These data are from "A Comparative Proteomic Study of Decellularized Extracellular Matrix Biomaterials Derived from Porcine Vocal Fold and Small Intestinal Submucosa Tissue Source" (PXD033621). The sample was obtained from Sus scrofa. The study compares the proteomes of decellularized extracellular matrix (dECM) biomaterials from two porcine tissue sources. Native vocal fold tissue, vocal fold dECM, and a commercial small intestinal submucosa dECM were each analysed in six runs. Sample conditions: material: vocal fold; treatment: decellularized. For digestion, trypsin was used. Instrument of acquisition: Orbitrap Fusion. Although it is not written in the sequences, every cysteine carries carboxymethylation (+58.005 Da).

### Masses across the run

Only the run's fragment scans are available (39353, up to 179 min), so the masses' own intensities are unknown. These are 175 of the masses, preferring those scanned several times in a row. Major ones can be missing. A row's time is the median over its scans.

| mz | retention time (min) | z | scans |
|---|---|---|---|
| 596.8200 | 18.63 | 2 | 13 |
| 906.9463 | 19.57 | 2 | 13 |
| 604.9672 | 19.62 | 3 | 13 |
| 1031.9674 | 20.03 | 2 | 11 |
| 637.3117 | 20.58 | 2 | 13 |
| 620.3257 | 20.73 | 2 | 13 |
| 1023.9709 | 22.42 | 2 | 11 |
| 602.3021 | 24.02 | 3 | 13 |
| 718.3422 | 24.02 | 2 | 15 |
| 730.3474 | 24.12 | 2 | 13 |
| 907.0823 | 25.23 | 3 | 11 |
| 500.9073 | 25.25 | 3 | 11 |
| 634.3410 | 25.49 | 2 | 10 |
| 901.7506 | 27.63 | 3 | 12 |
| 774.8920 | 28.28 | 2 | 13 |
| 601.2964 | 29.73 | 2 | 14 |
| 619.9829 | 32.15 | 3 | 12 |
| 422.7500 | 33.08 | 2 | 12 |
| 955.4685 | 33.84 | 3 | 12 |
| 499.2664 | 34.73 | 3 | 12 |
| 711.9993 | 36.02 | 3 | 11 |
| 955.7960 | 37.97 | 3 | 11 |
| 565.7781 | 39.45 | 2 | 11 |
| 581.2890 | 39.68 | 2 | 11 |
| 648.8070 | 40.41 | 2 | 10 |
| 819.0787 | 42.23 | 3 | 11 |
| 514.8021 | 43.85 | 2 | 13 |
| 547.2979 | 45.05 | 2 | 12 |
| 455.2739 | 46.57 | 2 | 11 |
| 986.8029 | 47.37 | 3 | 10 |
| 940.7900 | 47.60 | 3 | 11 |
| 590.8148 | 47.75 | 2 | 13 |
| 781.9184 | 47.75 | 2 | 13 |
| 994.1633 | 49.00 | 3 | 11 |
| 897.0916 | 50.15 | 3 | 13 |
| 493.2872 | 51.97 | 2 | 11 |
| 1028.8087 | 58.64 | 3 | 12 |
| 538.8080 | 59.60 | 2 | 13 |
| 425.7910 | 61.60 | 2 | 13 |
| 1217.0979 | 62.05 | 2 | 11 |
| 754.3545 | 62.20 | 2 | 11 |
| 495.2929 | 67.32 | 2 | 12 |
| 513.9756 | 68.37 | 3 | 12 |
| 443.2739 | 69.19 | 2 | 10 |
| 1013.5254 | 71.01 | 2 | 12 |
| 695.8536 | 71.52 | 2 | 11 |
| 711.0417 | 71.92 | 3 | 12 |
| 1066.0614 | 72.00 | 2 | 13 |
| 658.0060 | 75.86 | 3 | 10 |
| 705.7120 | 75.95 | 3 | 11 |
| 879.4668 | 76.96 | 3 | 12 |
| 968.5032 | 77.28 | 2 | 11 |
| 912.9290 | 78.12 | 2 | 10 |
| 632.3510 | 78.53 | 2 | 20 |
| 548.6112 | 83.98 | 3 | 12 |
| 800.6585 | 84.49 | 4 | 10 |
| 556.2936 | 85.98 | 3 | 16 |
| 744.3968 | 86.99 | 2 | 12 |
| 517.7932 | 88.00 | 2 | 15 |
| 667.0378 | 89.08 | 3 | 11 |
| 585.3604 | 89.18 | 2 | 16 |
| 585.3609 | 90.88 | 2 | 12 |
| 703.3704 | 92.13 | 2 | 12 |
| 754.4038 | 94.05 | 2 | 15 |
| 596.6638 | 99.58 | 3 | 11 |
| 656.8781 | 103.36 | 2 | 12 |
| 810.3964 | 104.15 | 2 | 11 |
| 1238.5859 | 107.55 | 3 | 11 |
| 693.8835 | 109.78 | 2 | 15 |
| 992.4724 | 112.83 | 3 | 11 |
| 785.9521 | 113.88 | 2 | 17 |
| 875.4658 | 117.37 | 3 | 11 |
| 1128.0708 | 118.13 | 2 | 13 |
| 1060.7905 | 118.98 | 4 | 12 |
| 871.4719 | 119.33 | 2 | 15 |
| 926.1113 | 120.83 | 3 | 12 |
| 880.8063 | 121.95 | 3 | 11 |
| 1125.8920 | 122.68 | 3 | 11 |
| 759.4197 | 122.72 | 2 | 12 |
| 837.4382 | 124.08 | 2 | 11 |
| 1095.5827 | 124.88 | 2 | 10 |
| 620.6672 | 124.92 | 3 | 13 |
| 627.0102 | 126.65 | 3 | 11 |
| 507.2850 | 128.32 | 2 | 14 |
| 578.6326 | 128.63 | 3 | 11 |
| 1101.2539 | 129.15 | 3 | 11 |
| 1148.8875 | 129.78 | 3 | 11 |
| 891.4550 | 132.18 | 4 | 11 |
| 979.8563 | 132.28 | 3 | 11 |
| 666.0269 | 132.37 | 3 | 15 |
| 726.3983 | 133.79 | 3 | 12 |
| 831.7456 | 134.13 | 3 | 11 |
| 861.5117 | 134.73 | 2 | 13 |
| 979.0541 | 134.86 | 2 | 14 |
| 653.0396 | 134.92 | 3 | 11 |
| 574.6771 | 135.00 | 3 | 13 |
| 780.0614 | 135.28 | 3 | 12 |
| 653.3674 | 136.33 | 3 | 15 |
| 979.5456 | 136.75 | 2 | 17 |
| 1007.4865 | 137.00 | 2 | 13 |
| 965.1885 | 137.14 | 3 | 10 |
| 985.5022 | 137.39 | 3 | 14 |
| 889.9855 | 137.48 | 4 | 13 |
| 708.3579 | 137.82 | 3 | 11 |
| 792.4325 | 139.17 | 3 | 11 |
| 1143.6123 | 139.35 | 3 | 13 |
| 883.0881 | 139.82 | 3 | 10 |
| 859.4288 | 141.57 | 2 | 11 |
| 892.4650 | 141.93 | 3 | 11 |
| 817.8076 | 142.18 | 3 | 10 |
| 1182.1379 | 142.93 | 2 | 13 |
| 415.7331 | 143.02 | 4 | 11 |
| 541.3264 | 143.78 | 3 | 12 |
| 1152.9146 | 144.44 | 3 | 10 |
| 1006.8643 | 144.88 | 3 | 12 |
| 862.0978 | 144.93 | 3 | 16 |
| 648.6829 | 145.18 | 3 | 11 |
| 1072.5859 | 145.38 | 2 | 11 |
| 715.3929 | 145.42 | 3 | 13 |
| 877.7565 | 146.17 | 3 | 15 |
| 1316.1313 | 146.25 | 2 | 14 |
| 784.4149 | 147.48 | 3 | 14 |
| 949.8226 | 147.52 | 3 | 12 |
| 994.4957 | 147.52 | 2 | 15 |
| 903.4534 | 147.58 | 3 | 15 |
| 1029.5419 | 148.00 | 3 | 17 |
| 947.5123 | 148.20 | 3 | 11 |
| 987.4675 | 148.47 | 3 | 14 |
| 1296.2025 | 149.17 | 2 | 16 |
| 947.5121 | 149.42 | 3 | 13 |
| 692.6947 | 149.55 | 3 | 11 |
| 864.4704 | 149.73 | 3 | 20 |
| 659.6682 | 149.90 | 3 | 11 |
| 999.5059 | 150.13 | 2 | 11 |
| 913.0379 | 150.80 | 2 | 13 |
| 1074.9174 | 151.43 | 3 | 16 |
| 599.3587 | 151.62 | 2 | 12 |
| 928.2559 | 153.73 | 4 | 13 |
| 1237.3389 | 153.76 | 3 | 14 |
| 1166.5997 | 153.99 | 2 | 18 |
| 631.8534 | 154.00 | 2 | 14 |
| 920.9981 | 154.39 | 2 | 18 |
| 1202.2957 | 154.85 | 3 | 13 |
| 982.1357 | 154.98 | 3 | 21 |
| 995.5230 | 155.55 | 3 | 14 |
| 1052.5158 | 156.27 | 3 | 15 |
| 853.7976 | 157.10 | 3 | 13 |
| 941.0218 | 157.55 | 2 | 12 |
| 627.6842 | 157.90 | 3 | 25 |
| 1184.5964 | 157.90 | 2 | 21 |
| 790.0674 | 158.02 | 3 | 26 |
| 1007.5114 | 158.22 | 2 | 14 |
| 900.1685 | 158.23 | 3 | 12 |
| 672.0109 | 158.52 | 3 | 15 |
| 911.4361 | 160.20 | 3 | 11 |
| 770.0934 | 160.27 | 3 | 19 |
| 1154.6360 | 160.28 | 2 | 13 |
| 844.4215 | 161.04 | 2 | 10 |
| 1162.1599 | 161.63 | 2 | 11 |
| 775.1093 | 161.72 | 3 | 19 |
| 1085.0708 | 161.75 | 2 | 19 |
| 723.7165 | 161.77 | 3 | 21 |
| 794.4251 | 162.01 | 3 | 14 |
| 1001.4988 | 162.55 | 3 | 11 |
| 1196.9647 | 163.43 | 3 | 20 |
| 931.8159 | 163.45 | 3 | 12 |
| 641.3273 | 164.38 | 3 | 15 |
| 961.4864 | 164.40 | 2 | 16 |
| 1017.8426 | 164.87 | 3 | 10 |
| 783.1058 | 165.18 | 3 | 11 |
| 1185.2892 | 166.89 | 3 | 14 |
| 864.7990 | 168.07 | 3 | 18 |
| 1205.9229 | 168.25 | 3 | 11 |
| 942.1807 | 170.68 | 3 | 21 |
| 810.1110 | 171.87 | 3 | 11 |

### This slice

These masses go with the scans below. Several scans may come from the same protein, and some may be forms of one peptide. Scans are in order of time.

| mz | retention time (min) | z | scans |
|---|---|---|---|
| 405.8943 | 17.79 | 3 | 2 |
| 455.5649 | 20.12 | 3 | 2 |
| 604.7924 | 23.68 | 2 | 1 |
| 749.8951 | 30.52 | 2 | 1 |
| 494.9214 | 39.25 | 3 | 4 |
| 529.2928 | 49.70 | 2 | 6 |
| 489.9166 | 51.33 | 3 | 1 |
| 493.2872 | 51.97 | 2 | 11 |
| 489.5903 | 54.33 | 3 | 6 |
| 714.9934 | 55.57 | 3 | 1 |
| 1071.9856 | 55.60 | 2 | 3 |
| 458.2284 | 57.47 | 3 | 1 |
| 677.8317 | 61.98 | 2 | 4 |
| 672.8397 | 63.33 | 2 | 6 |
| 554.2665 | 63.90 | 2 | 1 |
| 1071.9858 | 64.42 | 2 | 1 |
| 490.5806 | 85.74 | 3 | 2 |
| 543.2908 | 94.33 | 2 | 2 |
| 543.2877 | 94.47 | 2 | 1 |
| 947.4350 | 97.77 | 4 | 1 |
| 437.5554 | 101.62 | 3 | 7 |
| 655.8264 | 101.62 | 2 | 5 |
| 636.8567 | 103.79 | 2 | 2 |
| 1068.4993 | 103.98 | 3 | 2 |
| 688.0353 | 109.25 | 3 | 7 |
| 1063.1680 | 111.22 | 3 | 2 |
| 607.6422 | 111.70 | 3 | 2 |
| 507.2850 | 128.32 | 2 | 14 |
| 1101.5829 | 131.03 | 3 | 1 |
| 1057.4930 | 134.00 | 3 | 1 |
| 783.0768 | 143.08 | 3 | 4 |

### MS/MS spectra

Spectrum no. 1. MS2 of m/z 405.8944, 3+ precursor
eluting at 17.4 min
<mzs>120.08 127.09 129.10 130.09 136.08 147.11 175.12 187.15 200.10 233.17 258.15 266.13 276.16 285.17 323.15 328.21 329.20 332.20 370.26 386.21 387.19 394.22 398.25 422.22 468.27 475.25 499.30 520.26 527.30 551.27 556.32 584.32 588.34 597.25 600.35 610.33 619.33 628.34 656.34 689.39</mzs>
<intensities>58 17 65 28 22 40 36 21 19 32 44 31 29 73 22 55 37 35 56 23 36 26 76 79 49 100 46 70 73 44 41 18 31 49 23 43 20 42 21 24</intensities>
Ranked matches:
1. RQLETLAQEK 0.99
From: Keratin, type II cytoskeletal 8 (A0A480KAI2) (or a close relative)
Labelled peaks: y1-H2O 129.10, y1-NH3 130.09, y1 147.11, int AQ 200.10, y2-H2O 258.15, y2 276.16, b2 285.17, a3 370.26, y3-H2O 386.21, y3-NH3 387.19, b3 398.25, y4 475.25, a4 499.30, b4 527.30, y5 588.34, a5 600.35, b5-H2O 610.33, b5 628.34, y6 689.39

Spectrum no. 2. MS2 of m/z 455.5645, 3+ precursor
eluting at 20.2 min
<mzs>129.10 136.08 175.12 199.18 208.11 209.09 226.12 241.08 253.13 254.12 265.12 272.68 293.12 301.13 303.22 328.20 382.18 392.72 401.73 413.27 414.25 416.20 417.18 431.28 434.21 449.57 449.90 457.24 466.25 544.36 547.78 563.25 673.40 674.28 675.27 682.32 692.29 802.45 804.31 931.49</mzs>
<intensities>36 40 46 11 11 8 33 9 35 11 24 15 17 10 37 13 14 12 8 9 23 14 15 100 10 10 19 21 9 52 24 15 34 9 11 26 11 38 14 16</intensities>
Ranked matches:
1. [+27.9949]-NKYEEEIQKR 0.90
From: Keratin, type II cytoskeletal 8 (A0A480KAI2) (or a close relative)
Labelled peaks: Imm-Y 136.08, y1 175.12, b3-NH3^2 209.09, b2-H2O 253.13, b2-NH3 254.12, int YE-CO 265.12, y4^2 272.68, int YE 293.12, y2 303.22, y5-H2O^2 328.20, y6-H2O^2 392.72, y6^2 401.73, y3-H2O 413.27, y3-NH3 414.25, b3-H2O 416.20, b3-NH3 417.18, y3 431.28, b3 434.21, parent-H2O^3 449.57, parent-NH3^3 449.90, y7-H2O^2 457.24, y7^2 466.25, y4 544.36, y8^2 547.78, b4 563.25, y5 673.40, b5-H2O 674.28, b5-NH3 675.27, b5 692.29, y6 802.45, b6-NH3 804.31, y7 931.49

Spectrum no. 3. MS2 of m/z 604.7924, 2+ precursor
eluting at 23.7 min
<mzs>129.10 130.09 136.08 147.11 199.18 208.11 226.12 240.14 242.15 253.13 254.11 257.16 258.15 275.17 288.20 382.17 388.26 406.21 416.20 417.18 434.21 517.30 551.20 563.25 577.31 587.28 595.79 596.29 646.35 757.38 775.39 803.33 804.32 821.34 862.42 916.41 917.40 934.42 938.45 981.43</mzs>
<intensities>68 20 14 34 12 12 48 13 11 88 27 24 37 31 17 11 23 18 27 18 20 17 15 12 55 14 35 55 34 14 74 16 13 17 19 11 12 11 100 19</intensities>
Compared with scan 2, this peptide measures about 156.10 Da lighter. Recurring here: that scan's b3 and b4. Shifted by that mass: that scan's y2 to 147.11 (y1 here), y3 to 275.17 (y2 here), y4 to 388.26 (y3 here), y5 to 517.30 (y4 here), y6 to 646.35 (y5 here).
Ranked matches:
1. [+27.9949]-NKYEEEIQK 0.90
From: Keratin, type II cytoskeletal 8 (A0A480KAI2) (or a close relative)
Labelled peaks: y1-H2O 129.10, y1-NH3 130.09, Imm-Y 136.08, y1 147.11, int IQ 242.15, b2-H2O 253.13, b2-NH3 254.11, y2-H2O 257.16, y2-NH3 258.15, y2 275.17, y3 388.26, a3 406.21, b3-H2O 416.20, b3-NH3 417.18, b3 434.21, y4 517.30, int YEEE 551.20, b4 563.25, parent-H2O^2 595.79, parent-NH3^2 596.29, y5 646.35, y6-H2O 757.38, y6 775.39, b6-H2O 803.33, b6 821.34, b7-H2O 916.41, b7-NH3 917.40, b7 934.42, y7 938.45

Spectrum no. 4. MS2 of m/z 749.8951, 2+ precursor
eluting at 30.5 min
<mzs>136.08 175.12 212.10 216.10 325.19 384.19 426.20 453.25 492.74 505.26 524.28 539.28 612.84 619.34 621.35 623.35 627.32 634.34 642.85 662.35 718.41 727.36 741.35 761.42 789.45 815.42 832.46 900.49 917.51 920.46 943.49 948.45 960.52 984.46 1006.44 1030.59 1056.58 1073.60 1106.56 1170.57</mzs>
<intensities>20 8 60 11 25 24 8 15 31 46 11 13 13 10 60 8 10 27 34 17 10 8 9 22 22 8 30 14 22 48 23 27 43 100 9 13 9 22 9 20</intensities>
Ranked matches:
1. VDPNIQAVR[+0.9840]TQEK 0.90
From: Keratin, type II cytoskeletal 8 (A0A480KAI2) (or a close relative)
Labelled peaks: int PNI 325.19, b4 426.20, int PNIQ 453.25, y4 505.26, int PNIQA 524.28, b5 539.28, int PNIQAV 623.35, y11-NH3^2 634.34, y11^2 642.85, y5 662.35, y6 761.42, y7-NH3 815.42, y7 832.46, y8-NH3 943.49, y8 960.52, y9-NH3 1056.58, y9 1073.60

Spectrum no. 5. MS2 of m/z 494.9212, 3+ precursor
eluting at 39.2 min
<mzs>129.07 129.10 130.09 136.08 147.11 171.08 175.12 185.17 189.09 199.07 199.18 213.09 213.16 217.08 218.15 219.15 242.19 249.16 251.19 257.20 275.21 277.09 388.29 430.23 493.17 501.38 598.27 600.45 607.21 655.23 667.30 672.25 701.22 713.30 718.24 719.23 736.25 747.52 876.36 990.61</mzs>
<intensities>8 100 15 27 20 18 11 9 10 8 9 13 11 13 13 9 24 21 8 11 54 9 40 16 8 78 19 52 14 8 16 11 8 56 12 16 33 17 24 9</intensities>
Ranked matches:
1. TDM[+15.9949]ENEFVIIKK 0.99
From: Keratin, type II cytoskeletal 8 (A0A480KAI2) (or a close relative)
Labelled peaks: y1-H2O 129.10, y1-NH3 130.09, y1 147.11, int VI-CO 185.17, a2 189.09, b2-H2O 199.07, int VI 213.16, b2 217.08, int IK 242.19, y4^2 251.19, y2-H2O 257.20, y2 275.21, int M[+15.9949]E 277.09, y3 388.29, b4 493.17, y4 501.38, y5 600.45, b5 607.21, b6-CH4SO 672.25, b6-H2O 718.24, b6 736.25, y6 747.52, y8 990.61

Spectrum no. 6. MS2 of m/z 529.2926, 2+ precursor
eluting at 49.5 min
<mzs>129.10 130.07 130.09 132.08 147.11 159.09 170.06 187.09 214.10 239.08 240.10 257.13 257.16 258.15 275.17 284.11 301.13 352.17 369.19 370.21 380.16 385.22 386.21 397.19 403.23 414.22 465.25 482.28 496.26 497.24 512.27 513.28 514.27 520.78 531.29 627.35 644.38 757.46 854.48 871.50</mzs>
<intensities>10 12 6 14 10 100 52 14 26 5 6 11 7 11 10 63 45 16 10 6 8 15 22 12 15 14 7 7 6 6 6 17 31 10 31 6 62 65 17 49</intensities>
Ranked matches:
1. WNLLQQQK 0.99
From: Keratin, type II cytoskeletal 8 (A0A480KAI2) (or a close relative)
Labelled peaks: y1-H2O 129.10, y1-NH3 130.09, y1 147.11, Imm-W 159.09, int QQ 257.13, y2-H2O 257.16, y2-NH3 258.15, y2 275.17, b2-NH3 284.11, b2 301.13, int LQQ 370.21, y3-H2O 385.22, y3-NH3 386.21, b3-NH3 397.19, y3 403.23, b3 414.22, y4-H2O 513.28, y4-NH3 514.27, parent-NH3^2 520.78, y4 531.29, y5-NH3 627.35, y5 644.38, y6 757.46, y7-NH3 854.48, y7 871.50

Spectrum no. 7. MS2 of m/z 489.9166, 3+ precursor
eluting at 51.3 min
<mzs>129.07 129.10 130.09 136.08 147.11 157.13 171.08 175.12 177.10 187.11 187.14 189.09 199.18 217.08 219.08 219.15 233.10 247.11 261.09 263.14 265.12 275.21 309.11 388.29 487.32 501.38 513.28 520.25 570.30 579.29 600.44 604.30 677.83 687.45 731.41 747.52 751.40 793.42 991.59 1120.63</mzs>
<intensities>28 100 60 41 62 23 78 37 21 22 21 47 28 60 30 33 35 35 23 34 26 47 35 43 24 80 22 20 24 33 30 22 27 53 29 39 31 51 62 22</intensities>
Compared with scan 5, the neutral mass is about 15.01 Da lighter. The peaks in common include that scan's b2, y1, y2, y3, y4 and y6.
Ranked matches:
1. TDMEN[+0.9840]EFVIIKK 0.98
From: Keratin, type II cytoskeletal 8 (A0A480KAI2) (or a close relative)
Labelled peaks: y1-H2O 129.10, y1-NH3 130.09, y1 147.11, a2 189.09, b2 217.08, y2 275.21, y3 388.29, y4 501.38, y6 747.52, y8 991.59, y9 1120.63

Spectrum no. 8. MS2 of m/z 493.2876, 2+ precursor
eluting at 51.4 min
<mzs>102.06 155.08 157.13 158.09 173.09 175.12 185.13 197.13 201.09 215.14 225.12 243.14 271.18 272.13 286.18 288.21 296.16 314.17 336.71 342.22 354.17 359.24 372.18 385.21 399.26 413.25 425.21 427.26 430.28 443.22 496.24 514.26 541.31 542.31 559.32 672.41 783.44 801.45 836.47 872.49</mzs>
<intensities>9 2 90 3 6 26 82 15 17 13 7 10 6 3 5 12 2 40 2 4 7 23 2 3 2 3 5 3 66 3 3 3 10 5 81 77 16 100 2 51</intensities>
Ranked matches:
1. LAELEAALR 0.99
From: Keratin, type II cytoskeletal 8 (A0A480KAI2) (or a close relative)
Labelled peaks: Imm-E 102.06, a2 157.13, y1-NH3 158.09, int AE-CO 173.09, y1 175.12, b2 185.13, int AE 201.09, int EL-CO 215.14, int EL-H2O 225.12, int EL 243.14, y2-NH3 271.18, int EAA 272.13, a3 286.18, y2 288.21, b3-H2O 296.16, b3 314.17, y6^2 336.71, y3-NH3 342.22, int ELE-H2O 354.17, y3 359.24, int ELE 372.18, int LEAA 385.21, a4 399.26, y4-NH3 413.25, b4 427.26, y4 430.28, int AELE 443.22, y5-H2O 541.31, y5 559.32, y6 672.41, y7-H2O 783.44, y7 801.45, y8 872.49

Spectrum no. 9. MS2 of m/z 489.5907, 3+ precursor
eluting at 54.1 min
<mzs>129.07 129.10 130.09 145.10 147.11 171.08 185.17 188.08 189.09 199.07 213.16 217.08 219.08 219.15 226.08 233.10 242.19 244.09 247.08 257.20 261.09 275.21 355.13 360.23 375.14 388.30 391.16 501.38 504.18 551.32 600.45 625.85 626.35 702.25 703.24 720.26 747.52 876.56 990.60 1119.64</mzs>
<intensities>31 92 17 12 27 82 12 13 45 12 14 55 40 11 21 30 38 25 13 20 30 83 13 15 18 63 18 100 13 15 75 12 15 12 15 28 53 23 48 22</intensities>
Relative to scan 7, this peptide measures about 0.98 Da lighter. Recurring here: that scan's b2, y1, y2, y3, y4 and y6. Moved by the same mass: that scan's y8 to 990.60, y9 to 1119.64.
Ranked matches:
1. TDMENEFVIIKK 0.99
From: Keratin, type II cytoskeletal 8 (A0A480KAI2) (or a close relative)
Labelled peaks: y1-H2O 129.10, y1-NH3 130.09, y1 147.11, int VI-CO 185.17, a2 189.09, b2-H2O 199.07, int VI 213.16, b2 217.08, int DM-CO 219.08, int EN-H2O 226.08, int ME-CO 233.10, int IK 242.19, int EN 244.09, int DM 247.08, y2-H2O 257.20, int ME 261.09, y2 275.21, int FVI 360.23, int MEN 375.14, y3 388.30, int NEF 391.16, y4 501.38, int MENE 504.18, y9-H2O^2 551.32, y5 600.45, y10^2 625.85, y10^2 13C 626.35, b6-H2O 702.25, b6 720.26, y6 747.52, y7 876.56, y8 990.60, y9 1119.64

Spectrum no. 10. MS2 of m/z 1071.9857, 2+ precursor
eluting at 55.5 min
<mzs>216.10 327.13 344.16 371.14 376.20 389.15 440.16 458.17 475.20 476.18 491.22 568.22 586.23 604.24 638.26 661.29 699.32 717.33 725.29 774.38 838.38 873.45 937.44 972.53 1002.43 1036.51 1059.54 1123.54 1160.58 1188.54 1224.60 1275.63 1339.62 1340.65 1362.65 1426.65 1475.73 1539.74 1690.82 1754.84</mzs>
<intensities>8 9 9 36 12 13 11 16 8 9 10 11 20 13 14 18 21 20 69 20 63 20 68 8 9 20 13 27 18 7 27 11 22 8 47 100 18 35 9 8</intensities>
Ranked matches:
1. EMQSQISDTSVVLSM[+15.9949]DNSR 0.99
From: Keratin, type II cytoskeletal 8 (A0A480KAI2) (or a close relative)
Labelled peaks: int QS 216.10, int QSQ 344.16, b3-H2O 371.14, y3 376.20, b3 389.15, b4-H2O 458.17, int MQSQ 475.20, b4 476.18, y4 491.22, b5-H2O 586.23, b5 604.24, y5 638.26, y6-CH4SO 661.29, b6-H2O 699.32, b6 717.33, y6 725.29, y7-CH4SO 774.38, y7 838.38, y8-CH4SO 873.45, y8 937.44, b9-H2O 1002.43, y9 1036.51, y10 1123.54, y11 1224.60, y12-CH4SO 1275.63, y12 1339.62, y13-CH4SO 1362.65, y13 1426.65, y14-CH4SO 1475.73, y14 1539.74, y16-CH4SO 1690.82, y16 1754.84

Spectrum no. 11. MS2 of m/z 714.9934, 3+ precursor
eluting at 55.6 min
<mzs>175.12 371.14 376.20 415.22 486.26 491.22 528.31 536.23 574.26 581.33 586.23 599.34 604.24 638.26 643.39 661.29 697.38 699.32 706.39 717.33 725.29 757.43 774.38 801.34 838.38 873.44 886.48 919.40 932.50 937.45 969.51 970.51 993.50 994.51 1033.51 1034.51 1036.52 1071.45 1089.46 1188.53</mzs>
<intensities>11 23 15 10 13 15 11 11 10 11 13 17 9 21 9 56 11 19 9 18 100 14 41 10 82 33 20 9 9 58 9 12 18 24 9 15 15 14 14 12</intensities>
Same neutral mass as scan 10, in a different charge state and at about the same time. Recurring here: scan 10's b6, y3, y4, y5, y6, y7, y8 and y9.
Ranked matches:
1. EMQSQISDTSVVLSM[+15.9949]DNSR 0.99
From: Keratin, type II cytoskeletal 8 (A0A480KAI2) (or a close relative)
Labelled peaks: y1 175.12, b3-H2O 371.14, y3 376.20, y4 491.22, y5-CH4SO 574.26, b5-H2O 586.23, b5 604.24, y5 638.26, y6-CH4SO 661.29, b6-H2O 699.32, b6 717.33, y6 725.29, y7-CH4SO 774.38, y7 838.38, y8-CH4SO 873.44, y8 937.45, y9 1036.52, b10-H2O 1089.46, b11-H2O 1188.53

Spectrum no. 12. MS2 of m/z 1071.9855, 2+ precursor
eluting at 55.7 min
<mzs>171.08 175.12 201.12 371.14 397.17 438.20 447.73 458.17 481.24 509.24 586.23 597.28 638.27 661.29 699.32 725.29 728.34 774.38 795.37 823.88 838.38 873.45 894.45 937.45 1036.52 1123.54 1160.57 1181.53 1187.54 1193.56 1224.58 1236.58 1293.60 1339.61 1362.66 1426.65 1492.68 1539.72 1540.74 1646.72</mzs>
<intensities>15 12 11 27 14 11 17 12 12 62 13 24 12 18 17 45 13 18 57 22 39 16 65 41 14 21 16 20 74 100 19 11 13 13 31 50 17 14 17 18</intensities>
Same precursor as scan 10 and at about the same time. The peaks in common include scan 10's y7, y8, y9, y10, y11, y12, y13 and y14.
Ranked matches:
1. EMQSQISDTSVVLSM[+15.9949]DNSR 0.99
From: Keratin, type II cytoskeletal 8 (A0A480KAI2) (or a close relative)
Labelled peaks: y1 175.12, b3-H2O 371.14, b4-H2O 458.17, b5-H2O 586.23, y5 638.27, y12-H2O^2 661.29, b6-H2O 699.32, y6 725.29, y7-CH4SO 774.38, y7 838.38, y8-CH4SO 873.45, y8 937.45, y9 1036.52, y10 1123.54, y11 1224.58, y12 1339.61, y13-CH4SO 1362.66, y13 1426.65, y14 1539.72, y14 13C 1540.74

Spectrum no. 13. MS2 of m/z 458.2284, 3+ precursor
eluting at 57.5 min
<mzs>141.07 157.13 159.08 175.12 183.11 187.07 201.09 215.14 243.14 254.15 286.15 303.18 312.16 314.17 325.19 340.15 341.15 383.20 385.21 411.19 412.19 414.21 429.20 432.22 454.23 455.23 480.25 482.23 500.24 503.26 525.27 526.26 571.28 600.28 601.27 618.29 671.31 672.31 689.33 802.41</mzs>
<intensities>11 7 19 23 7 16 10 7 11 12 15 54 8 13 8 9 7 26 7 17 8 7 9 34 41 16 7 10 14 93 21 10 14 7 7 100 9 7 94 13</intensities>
Ranked matches:
1. [+27.9949]-ASLEAAIADAEQR 0.25
2. AS[+27.9949]LEAAIADAEQR 0.15
3. something unlisted 0.60
The site of the modification is ambiguous.
From: Keratin, type II cytoskeletal 8 (A0A480KAI2) (or a close relative), if the peptide is right
Labelled peaks for the leading candidate: a2 159.08, y1 175.12, b2 187.07, int EA 201.09, int LE-CO 215.14, int LE 243.14, y2-NH3 286.15, y2 303.18, int LEA 314.17, int LEAA 385.21, b4-H2O 411.19, y3-H2O 414.21, b4 429.20, y3 432.22, b5-H2O 482.23, b5 500.24, y4 503.26, b6 571.28, y5-H2O 600.28, y5-NH3 601.27, y5 618.29, y6-H2O 671.31, y6 689.33, y7 802.41

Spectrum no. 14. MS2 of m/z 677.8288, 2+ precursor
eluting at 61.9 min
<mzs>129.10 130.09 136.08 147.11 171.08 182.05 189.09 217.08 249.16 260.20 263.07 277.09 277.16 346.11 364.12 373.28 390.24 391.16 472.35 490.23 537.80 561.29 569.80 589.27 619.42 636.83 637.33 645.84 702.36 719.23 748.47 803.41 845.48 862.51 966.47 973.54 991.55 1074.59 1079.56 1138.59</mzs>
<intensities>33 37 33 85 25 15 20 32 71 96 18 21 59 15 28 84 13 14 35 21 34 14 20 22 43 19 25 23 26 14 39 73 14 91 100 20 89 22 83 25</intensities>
Against scan 5, the neutral mass is about 128.10 Da lighter. Shared peaks include that scan's b2 and y1. Shifted by that mass: that scan's y3 to 260.20 (y2 here), y4 to 373.28 (y3 here), y5 to 472.35 (y4 here), y6 to 619.42 (y5 here), y8 to 862.51 (y7 here).
Ranked matches:
1. TDM[+15.9949]ENEFVIIK 0.99
From: Keratin, type II cytoskeletal 8 (A0A480KAI2) (or a close relative)
Labelled peaks: y1-H2O 129.10, y1-NH3 130.09, y1 147.11, a2 189.09, b2 217.08, y2 260.20, int DM[+15.9949] 263.07, int M[+15.9949]E 277.09, b3-H2O 346.11, b3 364.12, y3 373.28, int NEF 391.16, y4 472.35, int NEFV 490.23, y9-CH4SO^2 537.80, y9-NH3^2 561.29, y9^2 569.80, y5 619.42, parent-CH4SO^2 645.84, b6-NH3 719.23, y6 748.47, y7-NH3 845.48, y7 862.51, y8-H2O 973.54, y8 991.55, y9-CH4SO 1074.59, y9 1138.59

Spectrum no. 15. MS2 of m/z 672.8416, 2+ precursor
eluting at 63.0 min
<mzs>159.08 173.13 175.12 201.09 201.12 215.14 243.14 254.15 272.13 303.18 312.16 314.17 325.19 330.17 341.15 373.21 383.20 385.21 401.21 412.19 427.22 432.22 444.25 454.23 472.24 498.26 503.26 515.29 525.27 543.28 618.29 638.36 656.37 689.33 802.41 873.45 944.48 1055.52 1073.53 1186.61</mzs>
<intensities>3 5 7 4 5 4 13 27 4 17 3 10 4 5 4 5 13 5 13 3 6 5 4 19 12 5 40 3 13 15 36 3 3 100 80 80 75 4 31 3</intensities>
Ranked matches:
1. ASLEAAIADAEQR 0.99
From: Keratin, type II cytoskeletal 8 (A0A480KAI2) (or a close relative)
Labelled peaks: b2 159.08, int SL-CO 173.13, y1 175.12, int EA 201.09, int SL 201.12, int LE-CO 215.14, int LE 243.14, b3-H2O 254.15, int EAA 272.13, y2 303.18, int SLE-H2O 312.16, int LEA 314.17, int SLE 330.17, a4 373.21, b4-H2O 383.20, int LEAA 385.21, b4 401.21, y3 432.22, a5 444.25, b5-H2O 454.23, b5 472.24, y4 503.26, a6 515.29, b6-H2O 525.27, b6 543.28, y5 618.29, b7-H2O 638.36, b7 656.37, y6 689.33, y7 802.41, y8 873.45, y9 944.48, y10-H2O 1055.52, y10 1073.53, y11 1186.61

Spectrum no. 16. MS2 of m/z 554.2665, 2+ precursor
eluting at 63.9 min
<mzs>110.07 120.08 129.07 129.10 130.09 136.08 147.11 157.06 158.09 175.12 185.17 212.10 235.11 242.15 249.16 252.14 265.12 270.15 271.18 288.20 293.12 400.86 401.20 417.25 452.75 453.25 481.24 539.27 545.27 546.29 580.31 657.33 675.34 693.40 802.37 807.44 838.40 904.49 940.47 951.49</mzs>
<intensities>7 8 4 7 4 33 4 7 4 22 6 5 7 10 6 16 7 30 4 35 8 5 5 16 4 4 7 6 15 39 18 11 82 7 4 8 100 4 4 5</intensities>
Ranked matches:
1. [+27.9949]-QLYEEEIR 0.90
From: Keratin, type II cytoskeletal 8 (A0A480KAI2) (or a close relative)
Labelled peaks: a1 129.07, Imm-Y 136.08, b1 157.06, y1-NH3 158.09, y1 175.12, a2 242.15, b2-H2O 252.14, int YE-CO 265.12, b2 270.15, y2-NH3 271.18, y2 288.20, int YE 293.12, y3 417.25, parent-H2O^2 545.27, y4 546.29, y5-H2O 657.33, y5 675.34, y6 838.40, y7 951.49

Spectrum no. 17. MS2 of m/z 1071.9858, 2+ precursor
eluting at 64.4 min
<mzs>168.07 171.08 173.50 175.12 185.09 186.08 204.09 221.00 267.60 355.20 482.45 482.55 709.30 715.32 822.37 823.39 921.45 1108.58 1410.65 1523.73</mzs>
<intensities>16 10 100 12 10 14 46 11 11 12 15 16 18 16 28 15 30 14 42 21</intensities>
Ranked matches:
1. EM[+15.9949]QSQISDTSVVLSMDNSR 0.90
From: Keratin, type II cytoskeletal 8 (A0A480KAI2) (or a close relative)
Labelled peaks: y1 175.12, y6 709.30, b6-H2O 715.32, y7 822.37, y8 921.45, y13 1410.65, y14 1523.73

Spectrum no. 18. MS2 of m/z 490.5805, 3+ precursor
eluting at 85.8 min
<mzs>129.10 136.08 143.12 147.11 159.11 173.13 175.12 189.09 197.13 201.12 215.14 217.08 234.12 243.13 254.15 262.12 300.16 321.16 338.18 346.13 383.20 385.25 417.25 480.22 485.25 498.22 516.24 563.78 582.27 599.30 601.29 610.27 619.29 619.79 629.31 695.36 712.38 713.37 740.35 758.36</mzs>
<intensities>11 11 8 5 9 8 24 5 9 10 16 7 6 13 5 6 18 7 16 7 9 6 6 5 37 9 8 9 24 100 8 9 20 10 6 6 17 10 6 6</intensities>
Ranked matches:
1. LEGLTDEINFYR 0.99
From: Keratin, type II cytoskeletal 8 (A0A480KAI2) (or a close relative)
Labelled peaks: Imm-Y 136.08, y1 175.12, int TD-CO 189.09, a2 215.14, int TD 217.08, int NF-CO 234.12, b2 243.13, int NF 262.12, b3 300.16, y2-NH3 321.16, y2 338.18, int TDE 346.13, y3 485.25, y4-NH3 582.27, y4 599.30, b6 629.31, y5-NH3 695.36, y5 712.38, b7-H2O 740.35, b7 758.36

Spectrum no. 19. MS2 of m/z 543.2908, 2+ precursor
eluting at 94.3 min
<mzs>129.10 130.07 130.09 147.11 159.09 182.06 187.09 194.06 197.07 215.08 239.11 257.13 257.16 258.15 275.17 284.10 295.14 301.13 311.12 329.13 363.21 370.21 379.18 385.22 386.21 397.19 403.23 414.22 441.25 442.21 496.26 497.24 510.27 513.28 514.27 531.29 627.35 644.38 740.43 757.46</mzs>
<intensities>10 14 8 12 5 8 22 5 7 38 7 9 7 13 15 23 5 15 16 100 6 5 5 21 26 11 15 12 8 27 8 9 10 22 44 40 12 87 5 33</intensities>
Compared with scan 6, the neutral mass is about 28.00 Da heavier. Recurring here: that scan's y1, y2, y3, y4, y5 and y6. Moved by the same mass: that scan's b2 to 329.13, b3 to 442.21.
Ranked matches:
1. [+27.9949]-WNLLQQQK 0.90
From: Keratin, type II cytoskeletal 8 (A0A480KAI2) (or a close relative)
Labelled peaks: y1-H2O 129.10, y1-NH3 130.09, y1 147.11, Imm-W 159.09, a1 187.09, b1 215.08, int QQ 257.13, y2-H2O 257.16, y2-NH3 258.15, y2 275.17, a2 301.13, b2-H2O 311.12, b2 329.13, int LQQ 370.21, y3-H2O 385.22, y3-NH3 386.21, y3 403.23, a3 414.22, b3 442.21, y4-H2O 513.28, y4-NH3 514.27, y4 531.29, y5-NH3 627.35, y5 644.38, y6-NH3 740.43, y6 757.46

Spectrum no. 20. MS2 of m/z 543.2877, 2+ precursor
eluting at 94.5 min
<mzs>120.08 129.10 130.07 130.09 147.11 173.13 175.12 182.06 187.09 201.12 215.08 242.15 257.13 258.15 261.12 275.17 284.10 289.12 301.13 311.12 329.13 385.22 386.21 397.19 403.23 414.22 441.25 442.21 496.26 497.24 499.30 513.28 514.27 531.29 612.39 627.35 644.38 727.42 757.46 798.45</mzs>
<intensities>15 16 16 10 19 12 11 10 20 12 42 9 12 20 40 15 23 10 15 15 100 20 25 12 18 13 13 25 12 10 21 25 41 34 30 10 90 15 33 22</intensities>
Same precursor as scan 19 and at about the same time. The peaks in common include that scan's b2, b3, y1, y2, y3, y4, y5 and y6.
Ranked matches:
1. [+27.9949]-WNLLQQQK 0.90
From: Keratin, type II cytoskeletal 8 (A0A480KAI2) (or a close relative)
Labelled peaks: y1-H2O 129.10, y1-NH3 130.09, y1 147.11, a1 187.09, b1 215.08, int LQ 242.15, int QQ 257.13, y2-NH3 258.15, y2 275.17, a2 301.13, b2-H2O 311.12, b2 329.13, y3-H2O 385.22, y3-NH3 386.21, y3 403.23, a3 414.22, b3 442.21, y4-H2O 513.28, y4-NH3 514.27, y4 531.29, y5-NH3 627.35, y5 644.38, y6 757.46

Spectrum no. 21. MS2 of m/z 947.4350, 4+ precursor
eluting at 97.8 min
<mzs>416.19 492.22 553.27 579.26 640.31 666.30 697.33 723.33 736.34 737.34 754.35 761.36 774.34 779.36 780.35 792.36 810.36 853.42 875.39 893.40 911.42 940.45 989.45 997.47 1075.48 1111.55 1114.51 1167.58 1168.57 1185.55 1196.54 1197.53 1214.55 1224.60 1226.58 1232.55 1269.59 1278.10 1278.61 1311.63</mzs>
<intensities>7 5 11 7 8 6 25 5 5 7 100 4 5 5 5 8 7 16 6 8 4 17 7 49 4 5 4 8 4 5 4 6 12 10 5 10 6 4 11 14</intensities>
Ranked matches:
1. TTSGYSGGVTYGTPGFNYSLSSYQSGGLGSVGGSGSFSR 0.90
From: Keratin, type II cytoskeletal 8 (A0A480KAI2) (or a close relative)
Labelled peaks: int PGFN 416.19, b5-H2O 492.22, y5 553.27, int PGFNY 579.26, y6 640.31, y7 697.33, y8-H2O 736.34, y8 754.35, b9-H2O 792.36, b9 810.36, y9 853.42, b10-H2O 893.40, b10 911.42, y10 940.45, y11 997.47, y13 1167.58, b13-H2O 1214.55, y14 1224.60, b13 1232.55, y26-NH3^2 1269.59, y26^2 1278.10, y26^2 13C 1278.61, y15 1311.63

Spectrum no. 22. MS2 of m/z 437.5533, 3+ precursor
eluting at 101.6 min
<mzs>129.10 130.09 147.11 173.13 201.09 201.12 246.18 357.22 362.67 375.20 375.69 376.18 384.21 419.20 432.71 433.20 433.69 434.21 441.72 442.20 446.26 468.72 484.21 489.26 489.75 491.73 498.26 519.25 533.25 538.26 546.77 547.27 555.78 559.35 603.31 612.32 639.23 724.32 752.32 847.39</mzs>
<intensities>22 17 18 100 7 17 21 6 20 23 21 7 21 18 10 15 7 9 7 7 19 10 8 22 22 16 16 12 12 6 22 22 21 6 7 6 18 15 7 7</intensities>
Ranked matches:
1. SLDLDGIIAEVK and a calcium ion in place of two protons (+37.947 Da), position not fixed by the fragments 0.90
From: Keratin, type II cytoskeletal 8 (A0A480KAI2) (or a close relative)
Labelled peaks: y1-H2O 129.10, y1-NH3 130.09, y1 147.11, a2 173.13, int AE 201.09, b2 201.12, y2 246.18, y3-H2O 357.22, y8-H2O^2 432.71, y8^2 441.72, y4 446.26, y9-H2O^2 489.26, y9-NH3^2 489.75, y9^2 498.26, y10-H2O^2 546.77, y10-H2O^2 13C 547.27, y10^2 555.78, y5 559.35, y11-H2O^2 603.31, y11^2 612.32, b6 639.23, a7 724.32, b7 752.32, b8-H2O 847.39

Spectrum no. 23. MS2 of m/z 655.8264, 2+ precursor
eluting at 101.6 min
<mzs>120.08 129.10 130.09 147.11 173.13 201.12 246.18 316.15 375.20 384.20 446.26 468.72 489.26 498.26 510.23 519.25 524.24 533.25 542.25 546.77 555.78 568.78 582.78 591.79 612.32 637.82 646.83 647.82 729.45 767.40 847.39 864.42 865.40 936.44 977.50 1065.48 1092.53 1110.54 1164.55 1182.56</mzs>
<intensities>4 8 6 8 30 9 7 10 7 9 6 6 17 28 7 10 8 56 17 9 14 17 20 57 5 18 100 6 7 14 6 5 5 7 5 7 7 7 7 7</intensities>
Same neutral mass as scan 22, at another charge and at about the same time. Shared peaks include scan 22's b2, y1, y2, y4, y9^2, y10^2 and y11^2.
Ranked matches:
1. SLDLDGIIAEVK, carrying a calcium ion in place of two protons (+37.947 Da) at an undetermined site 0.90
From: Keratin, type II cytoskeletal 8 (A0A480KAI2) (or a close relative)
Labelled peaks: y1-H2O 129.10, y1-NH3 130.09, y1 147.11, a2 173.13, b2 201.12, y2 246.18, b3 316.15, y4 446.26, y9-H2O^2 489.26, y9^2 498.26, y10-H2O^2 546.77, y10^2 555.78, y11^2 612.32, parent-H2O^2 646.83, y7 729.45, b8-H2O 847.39, y8-H2O 864.42, b8 865.40, b9 936.44, y9-H2O 977.50, b10 1065.48, y10-H2O 1092.53, y10 1110.54, b11 1164.55

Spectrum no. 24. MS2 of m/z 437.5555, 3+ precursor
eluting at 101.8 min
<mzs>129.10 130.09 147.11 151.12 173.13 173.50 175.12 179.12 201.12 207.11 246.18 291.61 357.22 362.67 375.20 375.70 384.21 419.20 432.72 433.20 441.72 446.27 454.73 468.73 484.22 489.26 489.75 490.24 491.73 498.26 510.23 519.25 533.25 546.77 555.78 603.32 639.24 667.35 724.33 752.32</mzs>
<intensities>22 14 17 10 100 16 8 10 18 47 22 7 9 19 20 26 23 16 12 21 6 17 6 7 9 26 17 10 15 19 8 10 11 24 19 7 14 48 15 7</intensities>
Same neutral mass as scan 23, in a different charge state and at about the same time. Shared peaks include that scan's b2, y1, y2, y4, y9^2 and y10^2.
Ranked matches:
1. SLDLDGIIAEVK with a calcium ion in place of two protons (+37.947 Da); the site is not settled 0.90
From: Keratin, type II cytoskeletal 8 (A0A480KAI2) (or a close relative)
Labelled peaks: y1-H2O 129.10, y1-NH3 130.09, y1 147.11, a2 173.13, b2 201.12, y2 246.18, y3-H2O 357.22, y8-H2O^2 432.72, y8^2 441.72, y4 446.27, y9-H2O^2 489.26, y9-NH3^2 489.75, y9^2 498.26, y10-H2O^2 546.77, y10^2 555.78, y11-H2O^2 603.32, b6 639.24, a7 724.33, b7 752.32

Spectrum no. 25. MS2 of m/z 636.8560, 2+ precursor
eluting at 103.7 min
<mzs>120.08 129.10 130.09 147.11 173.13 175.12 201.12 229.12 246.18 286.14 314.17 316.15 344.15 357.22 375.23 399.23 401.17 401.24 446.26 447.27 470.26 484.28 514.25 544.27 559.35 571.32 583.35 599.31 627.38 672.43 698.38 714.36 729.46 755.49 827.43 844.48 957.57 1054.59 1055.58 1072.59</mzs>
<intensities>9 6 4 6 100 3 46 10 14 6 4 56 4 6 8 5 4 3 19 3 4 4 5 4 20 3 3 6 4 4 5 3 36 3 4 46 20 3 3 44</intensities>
Compared with scan 22, this peptide measures about 37.94 Da lighter. The peaks in common include that scan's b2, y1, y2, y4 and y5.
Ranked matches:
1. SLDLDGIIAEVK 0.99
From: Keratin, type II cytoskeletal 8 (A0A480KAI2) (or a close relative)
Labelled peaks: y1-H2O 129.10, y1-NH3 130.09, y1 147.11, a2 173.13, b2 201.12, int LD 229.12, y2 246.18, int LDG 286.14, int IAE 314.17, b3 316.15, int DLD 344.15, y3-H2O 357.22, y3 375.23, int LDGI 399.23, int DLDG 401.17, y4 446.26, b5 544.27, y5 559.35, y6 672.43, y7 729.46, y8 844.48, y9 957.57, y10-H2O 1054.59, y10-NH3 1055.58, y10 1072.59

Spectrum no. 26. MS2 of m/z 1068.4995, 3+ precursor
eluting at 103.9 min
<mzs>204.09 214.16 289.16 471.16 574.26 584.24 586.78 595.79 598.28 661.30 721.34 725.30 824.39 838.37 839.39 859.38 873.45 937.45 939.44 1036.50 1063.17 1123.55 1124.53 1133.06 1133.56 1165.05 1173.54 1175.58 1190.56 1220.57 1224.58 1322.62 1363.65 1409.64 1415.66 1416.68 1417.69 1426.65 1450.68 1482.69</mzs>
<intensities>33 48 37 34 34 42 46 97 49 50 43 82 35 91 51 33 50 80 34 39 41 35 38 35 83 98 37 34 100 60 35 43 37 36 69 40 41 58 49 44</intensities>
Against scan 11, this peptide measures about 1060.52 Da heavier. Recurring here: scan 11's y6, y7, y8 and y9.
Ranked matches:
1. QLYEEEIREMQSQISDTSVVLSM[+15.9949]DNSR 0.90
From: Keratin, type II cytoskeletal 8 (A0A480KAI2) (or a close relative)
Labelled peaks: a2 214.16, b9-H2O^2 586.78, b9^2 595.79, b10^2 661.30, y6 725.30, y7 838.37, y8-CH4SO 873.45, y8 937.45, y9 1036.50, y10 1123.55, b9-NH3 1173.54, b9 1190.56, y11 1224.58, y13-NH3 1409.64, y13 1426.65

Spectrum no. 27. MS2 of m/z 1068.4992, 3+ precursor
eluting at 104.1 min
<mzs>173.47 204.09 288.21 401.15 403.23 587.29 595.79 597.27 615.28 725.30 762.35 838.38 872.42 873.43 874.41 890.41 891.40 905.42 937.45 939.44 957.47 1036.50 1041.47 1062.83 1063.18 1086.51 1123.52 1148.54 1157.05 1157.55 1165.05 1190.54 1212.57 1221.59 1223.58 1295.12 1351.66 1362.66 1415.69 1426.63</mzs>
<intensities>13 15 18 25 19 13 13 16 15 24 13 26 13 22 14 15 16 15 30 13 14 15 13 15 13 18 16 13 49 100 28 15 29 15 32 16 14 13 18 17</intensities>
Same precursor as scan 26 and at about the same time. The peaks in common include that scan's b9^2, y6, y7, y8, y9, y10 and y13.
Ranked matches:
1. QLYEEEIREMQSQISDTSVVLSM[+15.9949]DNSR 0.90
From: Keratin, type II cytoskeletal 8 (A0A480KAI2) (or a close relative)
Labelled peaks: b9^2 595.79, y6 725.30, y7 838.38, b7 905.42, y8 937.45, y9 1036.50, parent-NH3^3 1062.83, y10 1123.52, y13-CH4SO 1362.66, y13 1426.63

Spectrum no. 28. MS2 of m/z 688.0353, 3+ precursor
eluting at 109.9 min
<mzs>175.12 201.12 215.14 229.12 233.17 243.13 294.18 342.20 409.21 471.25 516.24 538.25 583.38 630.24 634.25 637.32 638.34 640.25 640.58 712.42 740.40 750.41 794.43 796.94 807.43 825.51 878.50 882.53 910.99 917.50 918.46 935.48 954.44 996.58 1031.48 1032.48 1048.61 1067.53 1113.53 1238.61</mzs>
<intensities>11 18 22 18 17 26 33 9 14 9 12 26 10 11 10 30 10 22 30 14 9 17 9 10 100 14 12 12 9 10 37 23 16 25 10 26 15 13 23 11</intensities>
Ranked matches:
1. LKLEVELGNMQGLVEDFK 0.99
From: Keratin, type II cytoskeletal 8 (A0A480KAI2) (or a close relative)
Labelled peaks: int EV-CO 201.12, int LE-CO 215.14, int EV 229.12, int LE 243.13, y2 294.18, int LEV 342.20, y3 409.21, y4 538.25, b5 583.38, y5 637.32, b6 712.42, y6 750.41, y7 807.43, b7 825.51, b8 882.53, y8-NH3 918.46, y8 935.48, b9 996.58

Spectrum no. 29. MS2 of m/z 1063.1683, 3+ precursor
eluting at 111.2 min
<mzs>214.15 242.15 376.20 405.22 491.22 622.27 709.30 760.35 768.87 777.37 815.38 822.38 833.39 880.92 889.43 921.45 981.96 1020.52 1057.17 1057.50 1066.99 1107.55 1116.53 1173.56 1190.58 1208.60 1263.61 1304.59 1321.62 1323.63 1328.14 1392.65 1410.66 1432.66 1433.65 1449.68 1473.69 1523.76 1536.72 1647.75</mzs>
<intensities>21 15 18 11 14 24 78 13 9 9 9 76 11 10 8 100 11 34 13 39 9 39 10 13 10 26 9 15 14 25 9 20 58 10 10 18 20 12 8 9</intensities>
Compared with scan 27, the neutral mass is about 15.99 Da lighter. Moved by the same mass: scan 27's y6 to 709.30, y7 to 822.38, y8 to 921.45, y9 to 1020.52, y10 to 1107.55.
Ranked matches:
1. QLYEEEIREMQSQISDTSVVLSMDNSR 0.99
From: Keratin, type II cytoskeletal 8 (A0A480KAI2) (or a close relative)
Labelled peaks: a2 214.15, b2 242.15, y3 376.20, b3 405.22, y4 491.22, y5 622.27, y6 709.30, b12-NH3^2 760.35, b12^2 768.87, y7 822.38, b14-NH3^2 880.92, b14^2 889.43, y8 921.45, b16-NH3^2 981.96, y9 1020.52, parent-H2O^3 1057.17, parent-NH3^3 1057.50, y10 1107.55, b9-NH3 1173.56, b9 1190.58, y11 1208.60, b10-NH3 1304.59, b10 1321.62, y12 1323.63, y13-H2O 1392.65, y13 1410.66, b11-NH3 1432.66, b11 1449.68, y25^2 1473.69, y14 1523.76, b12 1536.72, b13-NH3 1647.75

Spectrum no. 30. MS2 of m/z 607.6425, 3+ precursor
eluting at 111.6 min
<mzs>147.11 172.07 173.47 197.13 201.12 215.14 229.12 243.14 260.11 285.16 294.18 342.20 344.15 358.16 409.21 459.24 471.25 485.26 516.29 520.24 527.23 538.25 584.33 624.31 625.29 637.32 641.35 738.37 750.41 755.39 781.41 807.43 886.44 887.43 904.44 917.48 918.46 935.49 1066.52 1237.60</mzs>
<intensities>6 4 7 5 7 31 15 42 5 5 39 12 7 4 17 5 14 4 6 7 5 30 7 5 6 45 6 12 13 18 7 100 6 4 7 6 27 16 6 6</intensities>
Against scan 28, this peptide measures about 241.18 Da lighter. Shared peaks include that scan's y2, y3, y4, y5, y6, y7 and y8. Moved by the same mass: scan 28's b5 to 342.20 (b3 here), b6 to 471.25 (b4 here), b7 to 584.33 (b5 here), b8 to 641.35 (b6 here), b9 to 755.39 (b7 here).
Ranked matches:
1. LEVELGNMQGLVEDFK 0.99
From: Keratin, type II cytoskeletal 8 (A0A480KAI2) (or a close relative)
Labelled peaks: y1 147.11, int GN 172.07, int EV-CO 201.12, a2 215.14, int EV 229.12, b2 243.14, int MQ 260.11, int LGN 285.16, y2 294.18, b3 342.20, int VED 344.15, int EVE 358.16, y3 409.21, y8-H2O^2 459.24, b4 471.25, y4-H2O 520.24, y4 538.25, b5 584.33, y5 637.32, b6 641.35, b7-NH3 738.37, y6 750.41, b7 755.39, y7 807.43, b8 886.44, y8-H2O 917.48, y8-NH3 918.46, y8 935.49, y9 1066.52, y11 1237.60

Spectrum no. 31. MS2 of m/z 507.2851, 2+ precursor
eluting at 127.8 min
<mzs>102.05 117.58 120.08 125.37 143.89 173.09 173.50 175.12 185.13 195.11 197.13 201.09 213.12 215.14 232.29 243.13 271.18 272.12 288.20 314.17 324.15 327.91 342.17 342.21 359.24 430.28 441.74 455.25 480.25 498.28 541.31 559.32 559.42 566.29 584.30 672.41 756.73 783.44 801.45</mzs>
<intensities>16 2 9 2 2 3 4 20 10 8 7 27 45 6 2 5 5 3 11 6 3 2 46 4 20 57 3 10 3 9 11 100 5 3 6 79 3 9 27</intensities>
Relative to scan 8, this peptide measures about 28.00 Da heavier. Recurring here: scan 8's y1, y2, y3, y4, y5, y6 and y7. Moved by the same mass: scan 8's b2 to 213.12, b3 to 342.17, b4 to 455.25.
Ranked matches:
1. [+27.9949]-LAELEAALR 0.90
From: Keratin, type II cytoskeletal 8 (A0A480KAI2) (or a close relative)
Labelled peaks: Imm-E 102.05, int AE-CO 173.09, y1 175.12, a2 185.13, b2-H2O 195.11, int AE 201.09, b2 213.12, int EL-CO 215.14, int EL 243.13, y2-NH3 271.18, int EAA 272.12, y2 288.20, a3 314.17, b3-H2O 324.15, b3 342.17, y3-NH3 342.21, y3 359.24, y4 430.28, b4 455.25, parent-H2O^2 498.28, y5-H2O 541.31, y5 559.32, b5 584.30, y6 672.41, y7-H2O 783.44, y7 801.45

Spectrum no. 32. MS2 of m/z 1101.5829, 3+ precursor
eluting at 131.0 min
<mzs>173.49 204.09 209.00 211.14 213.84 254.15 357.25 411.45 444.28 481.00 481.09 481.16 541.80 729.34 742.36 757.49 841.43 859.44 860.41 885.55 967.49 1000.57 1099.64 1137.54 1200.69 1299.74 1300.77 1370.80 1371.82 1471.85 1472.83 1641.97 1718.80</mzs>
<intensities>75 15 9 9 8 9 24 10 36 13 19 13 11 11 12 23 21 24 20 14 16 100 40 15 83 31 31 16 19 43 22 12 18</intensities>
Ranked matches:
1. GGLGSGMSLVGGYGGPSGLGGITAVTVN[+0.9840]QSLLSPLK 0.90
From: Keratin, type II cytoskeletal 8 (A0A480KAI2) (or a close relative)
Labelled peaks: int PL 211.14, y3 357.25, y4 444.28, b9-H2O 742.36, y7 757.49, b10-H2O 841.43, b10 859.44, y8 885.55, y9 1000.57, y10 1099.64, y11 1200.69, y12 1299.74, y13 1370.80, y14 1471.85, y16 1641.97, b21 1718.80

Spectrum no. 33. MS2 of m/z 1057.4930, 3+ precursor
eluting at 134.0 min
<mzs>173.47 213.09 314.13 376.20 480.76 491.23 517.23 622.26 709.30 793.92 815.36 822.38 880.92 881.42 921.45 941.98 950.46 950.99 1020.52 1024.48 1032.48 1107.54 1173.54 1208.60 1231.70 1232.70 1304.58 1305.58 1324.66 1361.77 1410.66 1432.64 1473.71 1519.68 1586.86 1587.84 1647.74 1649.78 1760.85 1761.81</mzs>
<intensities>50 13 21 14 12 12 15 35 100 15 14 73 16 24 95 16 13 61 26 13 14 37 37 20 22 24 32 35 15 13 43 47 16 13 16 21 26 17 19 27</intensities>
Compared with scan 29, this peptide measures about 17.03 Da lighter. The peaks in common include that scan's y5, y6, y7, y8, y9, y10, y11 and y13. Moved by the same mass, divided by the ion's charge: scan 29's b9 to 1173.54, b10 to 1304.58, b11 to 1432.64, b12 to 1519.68, b14^2 to 880.92.
Ranked matches:
1. [-17.0265]-QLYEEEIREMQSQISDTSVVLSMDNSR 0.99
From: Keratin, type II cytoskeletal 8 (A0A480KAI2) (or a close relative)
Labelled peaks: y3 376.20, y4 491.23, b4 517.23, y5 622.26, y6 709.30, b13-H2O^2 815.36, y7 822.38, b14^2 880.92, b14^2 13C 881.42, y8 921.45, y9 1020.52, b17^2 1032.48, y10 1107.54, b9 1173.54, y11 1208.60, b10 1304.58, b10 13C 1305.58, y13 1410.66, b11 1432.64, b12 1519.68, b13 1647.74

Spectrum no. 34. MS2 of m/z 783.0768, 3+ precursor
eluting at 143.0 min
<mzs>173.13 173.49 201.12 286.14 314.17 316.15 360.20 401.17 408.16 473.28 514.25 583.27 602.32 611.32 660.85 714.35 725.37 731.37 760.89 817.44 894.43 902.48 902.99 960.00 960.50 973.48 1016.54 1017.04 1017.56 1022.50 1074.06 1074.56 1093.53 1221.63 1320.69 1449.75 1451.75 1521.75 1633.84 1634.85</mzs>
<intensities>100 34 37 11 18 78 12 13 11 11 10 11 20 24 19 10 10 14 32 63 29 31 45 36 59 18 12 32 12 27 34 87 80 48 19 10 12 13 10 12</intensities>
Against scan 25, the neutral mass is about 1074.51 Da heavier. Recurring here: scan 25's b2 and b3. Moved by the same mass: scan 25's y1 to 1221.63 (y10 here), y2 to 1320.69 (y11 here), y3 to 1449.75 (y12 here), y5 to 1633.84 (y14 here).
Ranked matches:
1. SLDLDGIIAEVKAQYEEIANR 0.99
From: Keratin, type II cytoskeletal 8 (A0A480KAI2) (or a close relative)
Labelled peaks: a2 173.13, b2 201.12, int LDG 286.14, int IAE 314.17, b3 316.15, y3 360.20, y4 473.28, b6-H2O 583.27, y5 602.32, y10^2 611.32, y11^2 660.85, y12^2 725.37, y6 731.37, y13^2 760.89, y14^2 817.44, y7 894.43, y16^2 902.48, y16^2 13C 902.99, y17^2 960.00, y17^2 13C 960.50, y18^2 1016.54, y8 1022.50, y19^2 1074.06, y9 1093.53, y10 1221.63, y11 1320.69, y12 1449.75, y14 1633.84, y14 13C 1634.85

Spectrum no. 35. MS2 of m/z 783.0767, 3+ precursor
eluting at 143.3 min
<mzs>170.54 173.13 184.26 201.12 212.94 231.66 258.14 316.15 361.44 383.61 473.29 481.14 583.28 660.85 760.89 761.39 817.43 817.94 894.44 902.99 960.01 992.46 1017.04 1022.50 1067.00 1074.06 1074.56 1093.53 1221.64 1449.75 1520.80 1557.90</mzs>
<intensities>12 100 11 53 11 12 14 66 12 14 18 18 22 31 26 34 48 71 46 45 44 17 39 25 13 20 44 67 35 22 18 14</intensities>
Same precursor as scan 34 and at about the same time. Shared peaks include scan 34's y9, y10, y11^2, y12, y13^2, y14^2, y17^2 and y19^2.
Ranked matches:
1. SLDLDGIIAEVKAQYEEIANR 0.99
From: Keratin, type II cytoskeletal 8 (A0A480KAI2) (or a close relative)
Labelled peaks: a2 173.13, b2 201.12, b3 316.15, y4 473.29, b6-H2O 583.28, y11^2 660.85, y13^2 760.89, y13^2 13C 761.39, y14^2 817.43, y14^2 13C 817.94, y7 894.44, y17^2 960.01, y8 1022.50, y19^2 1074.06, y19^2 13C 1074.56, y9 1093.53, y10 1221.64, y12 1449.75, y13 1520.80

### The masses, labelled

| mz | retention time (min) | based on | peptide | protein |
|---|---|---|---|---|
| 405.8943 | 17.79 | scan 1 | RQLETLAQEK | Keratin, type II cytoskeletal 8 (A0A480KAI2) (or a close relative) |
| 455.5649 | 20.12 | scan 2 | [+27.9949]-NKYEEEIQKR | Keratin, type II cytoskeletal 8 (A0A480KAI2) (or a close relative) |
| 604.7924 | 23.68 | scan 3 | [+27.9949]-NKYEEEIQK | Keratin, type II cytoskeletal 8 (A0A480KAI2) (or a close relative) |
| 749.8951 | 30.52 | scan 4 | VDPNIQAVR[+0.9840]TQEK | Keratin, type II cytoskeletal 8 (A0A480KAI2) (or a close relative) |
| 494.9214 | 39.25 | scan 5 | TDM[+15.9949]ENEFVIIKK | Keratin, type II cytoskeletal 8 (A0A480KAI2) (or a close relative) |
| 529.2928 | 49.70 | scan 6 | WNLLQQQK | Keratin, type II cytoskeletal 8 (A0A480KAI2) (or a close relative) |
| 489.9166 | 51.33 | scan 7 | TDMEN[+0.9840]EFVIIKK | Keratin, type II cytoskeletal 8 (A0A480KAI2) (or a close relative) |
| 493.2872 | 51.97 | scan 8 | LAELEAALR | Keratin, type II cytoskeletal 8 (A0A480KAI2) (or a close relative) |
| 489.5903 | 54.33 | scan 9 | TDMENEFVIIKK | Keratin, type II cytoskeletal 8 (A0A480KAI2) (or a close relative) |
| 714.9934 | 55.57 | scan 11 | EMQSQISDTSVVLSM[+15.9949]DNSR | Keratin, type II cytoskeletal 8 (A0A480KAI2) (or a close relative) |
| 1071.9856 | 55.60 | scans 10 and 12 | EMQSQISDTSVVLSM[+15.9949]DNSR | Keratin, type II cytoskeletal 8 (A0A480KAI2) (or a close relative) |
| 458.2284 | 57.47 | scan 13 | [+27.9949]-ASLEAAIADAEQR (only a guess) | Keratin, type II cytoskeletal 8 (A0A480KAI2) (or a close relative), if the peptide is right |
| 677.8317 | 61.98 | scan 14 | TDM[+15.9949]ENEFVIIK | Keratin, type II cytoskeletal 8 (A0A480KAI2) (or a close relative) |
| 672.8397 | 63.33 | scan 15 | ASLEAAIADAEQR | Keratin, type II cytoskeletal 8 (A0A480KAI2) (or a close relative) |
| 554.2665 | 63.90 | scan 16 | [+27.9949]-QLYEEEIR | Keratin, type II cytoskeletal 8 (A0A480KAI2) (or a close relative) |
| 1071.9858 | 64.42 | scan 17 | EM[+15.9949]QSQISDTSVVLSMDNSR | Keratin, type II cytoskeletal 8 (A0A480KAI2) (or a close relative) |
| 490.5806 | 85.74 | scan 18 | LEGLTDEINFYR | Keratin, type II cytoskeletal 8 (A0A480KAI2) (or a close relative) |
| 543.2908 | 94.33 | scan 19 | [+27.9949]-WNLLQQQK | Keratin, type II cytoskeletal 8 (A0A480KAI2) (or a close relative) |
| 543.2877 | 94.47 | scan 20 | [+27.9949]-WNLLQQQK | Keratin, type II cytoskeletal 8 (A0A480KAI2) (or a close relative) |
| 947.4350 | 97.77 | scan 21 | TTSGYSGGVTYGTPGFNYSLSSYQSGGLGSVGGSGSFSR | Keratin, type II cytoskeletal 8 (A0A480KAI2) (or a close relative) |
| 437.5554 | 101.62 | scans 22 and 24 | SLDLDGIIAEVK plus a calcium ion in place of two protons (+37.947 Da), site not determined | Keratin, type II cytoskeletal 8 (A0A480KAI2) (or a close relative) |
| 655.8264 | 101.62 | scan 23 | SLDLDGIIAEVK with a calcium ion in place of two protons (+37.947 Da) (unlocalised) | Keratin, type II cytoskeletal 8 (A0A480KAI2) (or a close relative) |
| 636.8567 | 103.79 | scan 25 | SLDLDGIIAEVK | Keratin, type II cytoskeletal 8 (A0A480KAI2) (or a close relative) |
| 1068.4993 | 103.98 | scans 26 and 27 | QLYEEEIREMQSQISDTSVVLSM[+15.9949]DNSR | Keratin, type II cytoskeletal 8 (A0A480KAI2) (or a close relative) |
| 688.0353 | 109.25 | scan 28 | LKLEVELGNMQGLVEDFK | Keratin, type II cytoskeletal 8 (A0A480KAI2) (or a close relative) |
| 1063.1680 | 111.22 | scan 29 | QLYEEEIREMQSQISDTSVVLSMDNSR | Keratin, type II cytoskeletal 8 (A0A480KAI2) (or a close relative) |
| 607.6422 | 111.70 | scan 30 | LEVELGNMQGLVEDFK | Keratin, type II cytoskeletal 8 (A0A480KAI2) (or a close relative) |
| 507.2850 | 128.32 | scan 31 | [+27.9949]-LAELEAALR | Keratin, type II cytoskeletal 8 (A0A480KAI2) (or a close relative) |
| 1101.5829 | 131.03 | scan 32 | GGLGSGMSLVGGYGGPSGLGGITAVTVN[+0.9840]QSLLSPLK | Keratin, type II cytoskeletal 8 (A0A480KAI2) (or a close relative) |
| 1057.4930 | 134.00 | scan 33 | [-17.0265]-QLYEEEIREMQSQISDTSVVLSMDNSR | Keratin, type II cytoskeletal 8 (A0A480KAI2) (or a close relative) |
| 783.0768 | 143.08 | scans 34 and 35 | SLDLDGIIAEVKAQYEEIANR | Keratin, type II cytoskeletal 8 (A0A480KAI2) (or a close relative) |

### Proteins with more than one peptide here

- Scans 1, 2, 3, 4, 5, 6, 7, 8, 9, 10, 11, 12, 14, 15, 16, 17, 18, 19, 20, 21, 22, 23, 24, 25, 26, 27, 28, 29, 30, 31, 32, 33, 34 and 35: 19 peptides of Keratin, type II cytoskeletal 8 (A0A480KAI2). These scans cover residues 85-120, 123-135, 166-173, 192-241, 257-316, 372-384, 396-404 and 458-496 of its 524 residues. Scan 13 may belong here too.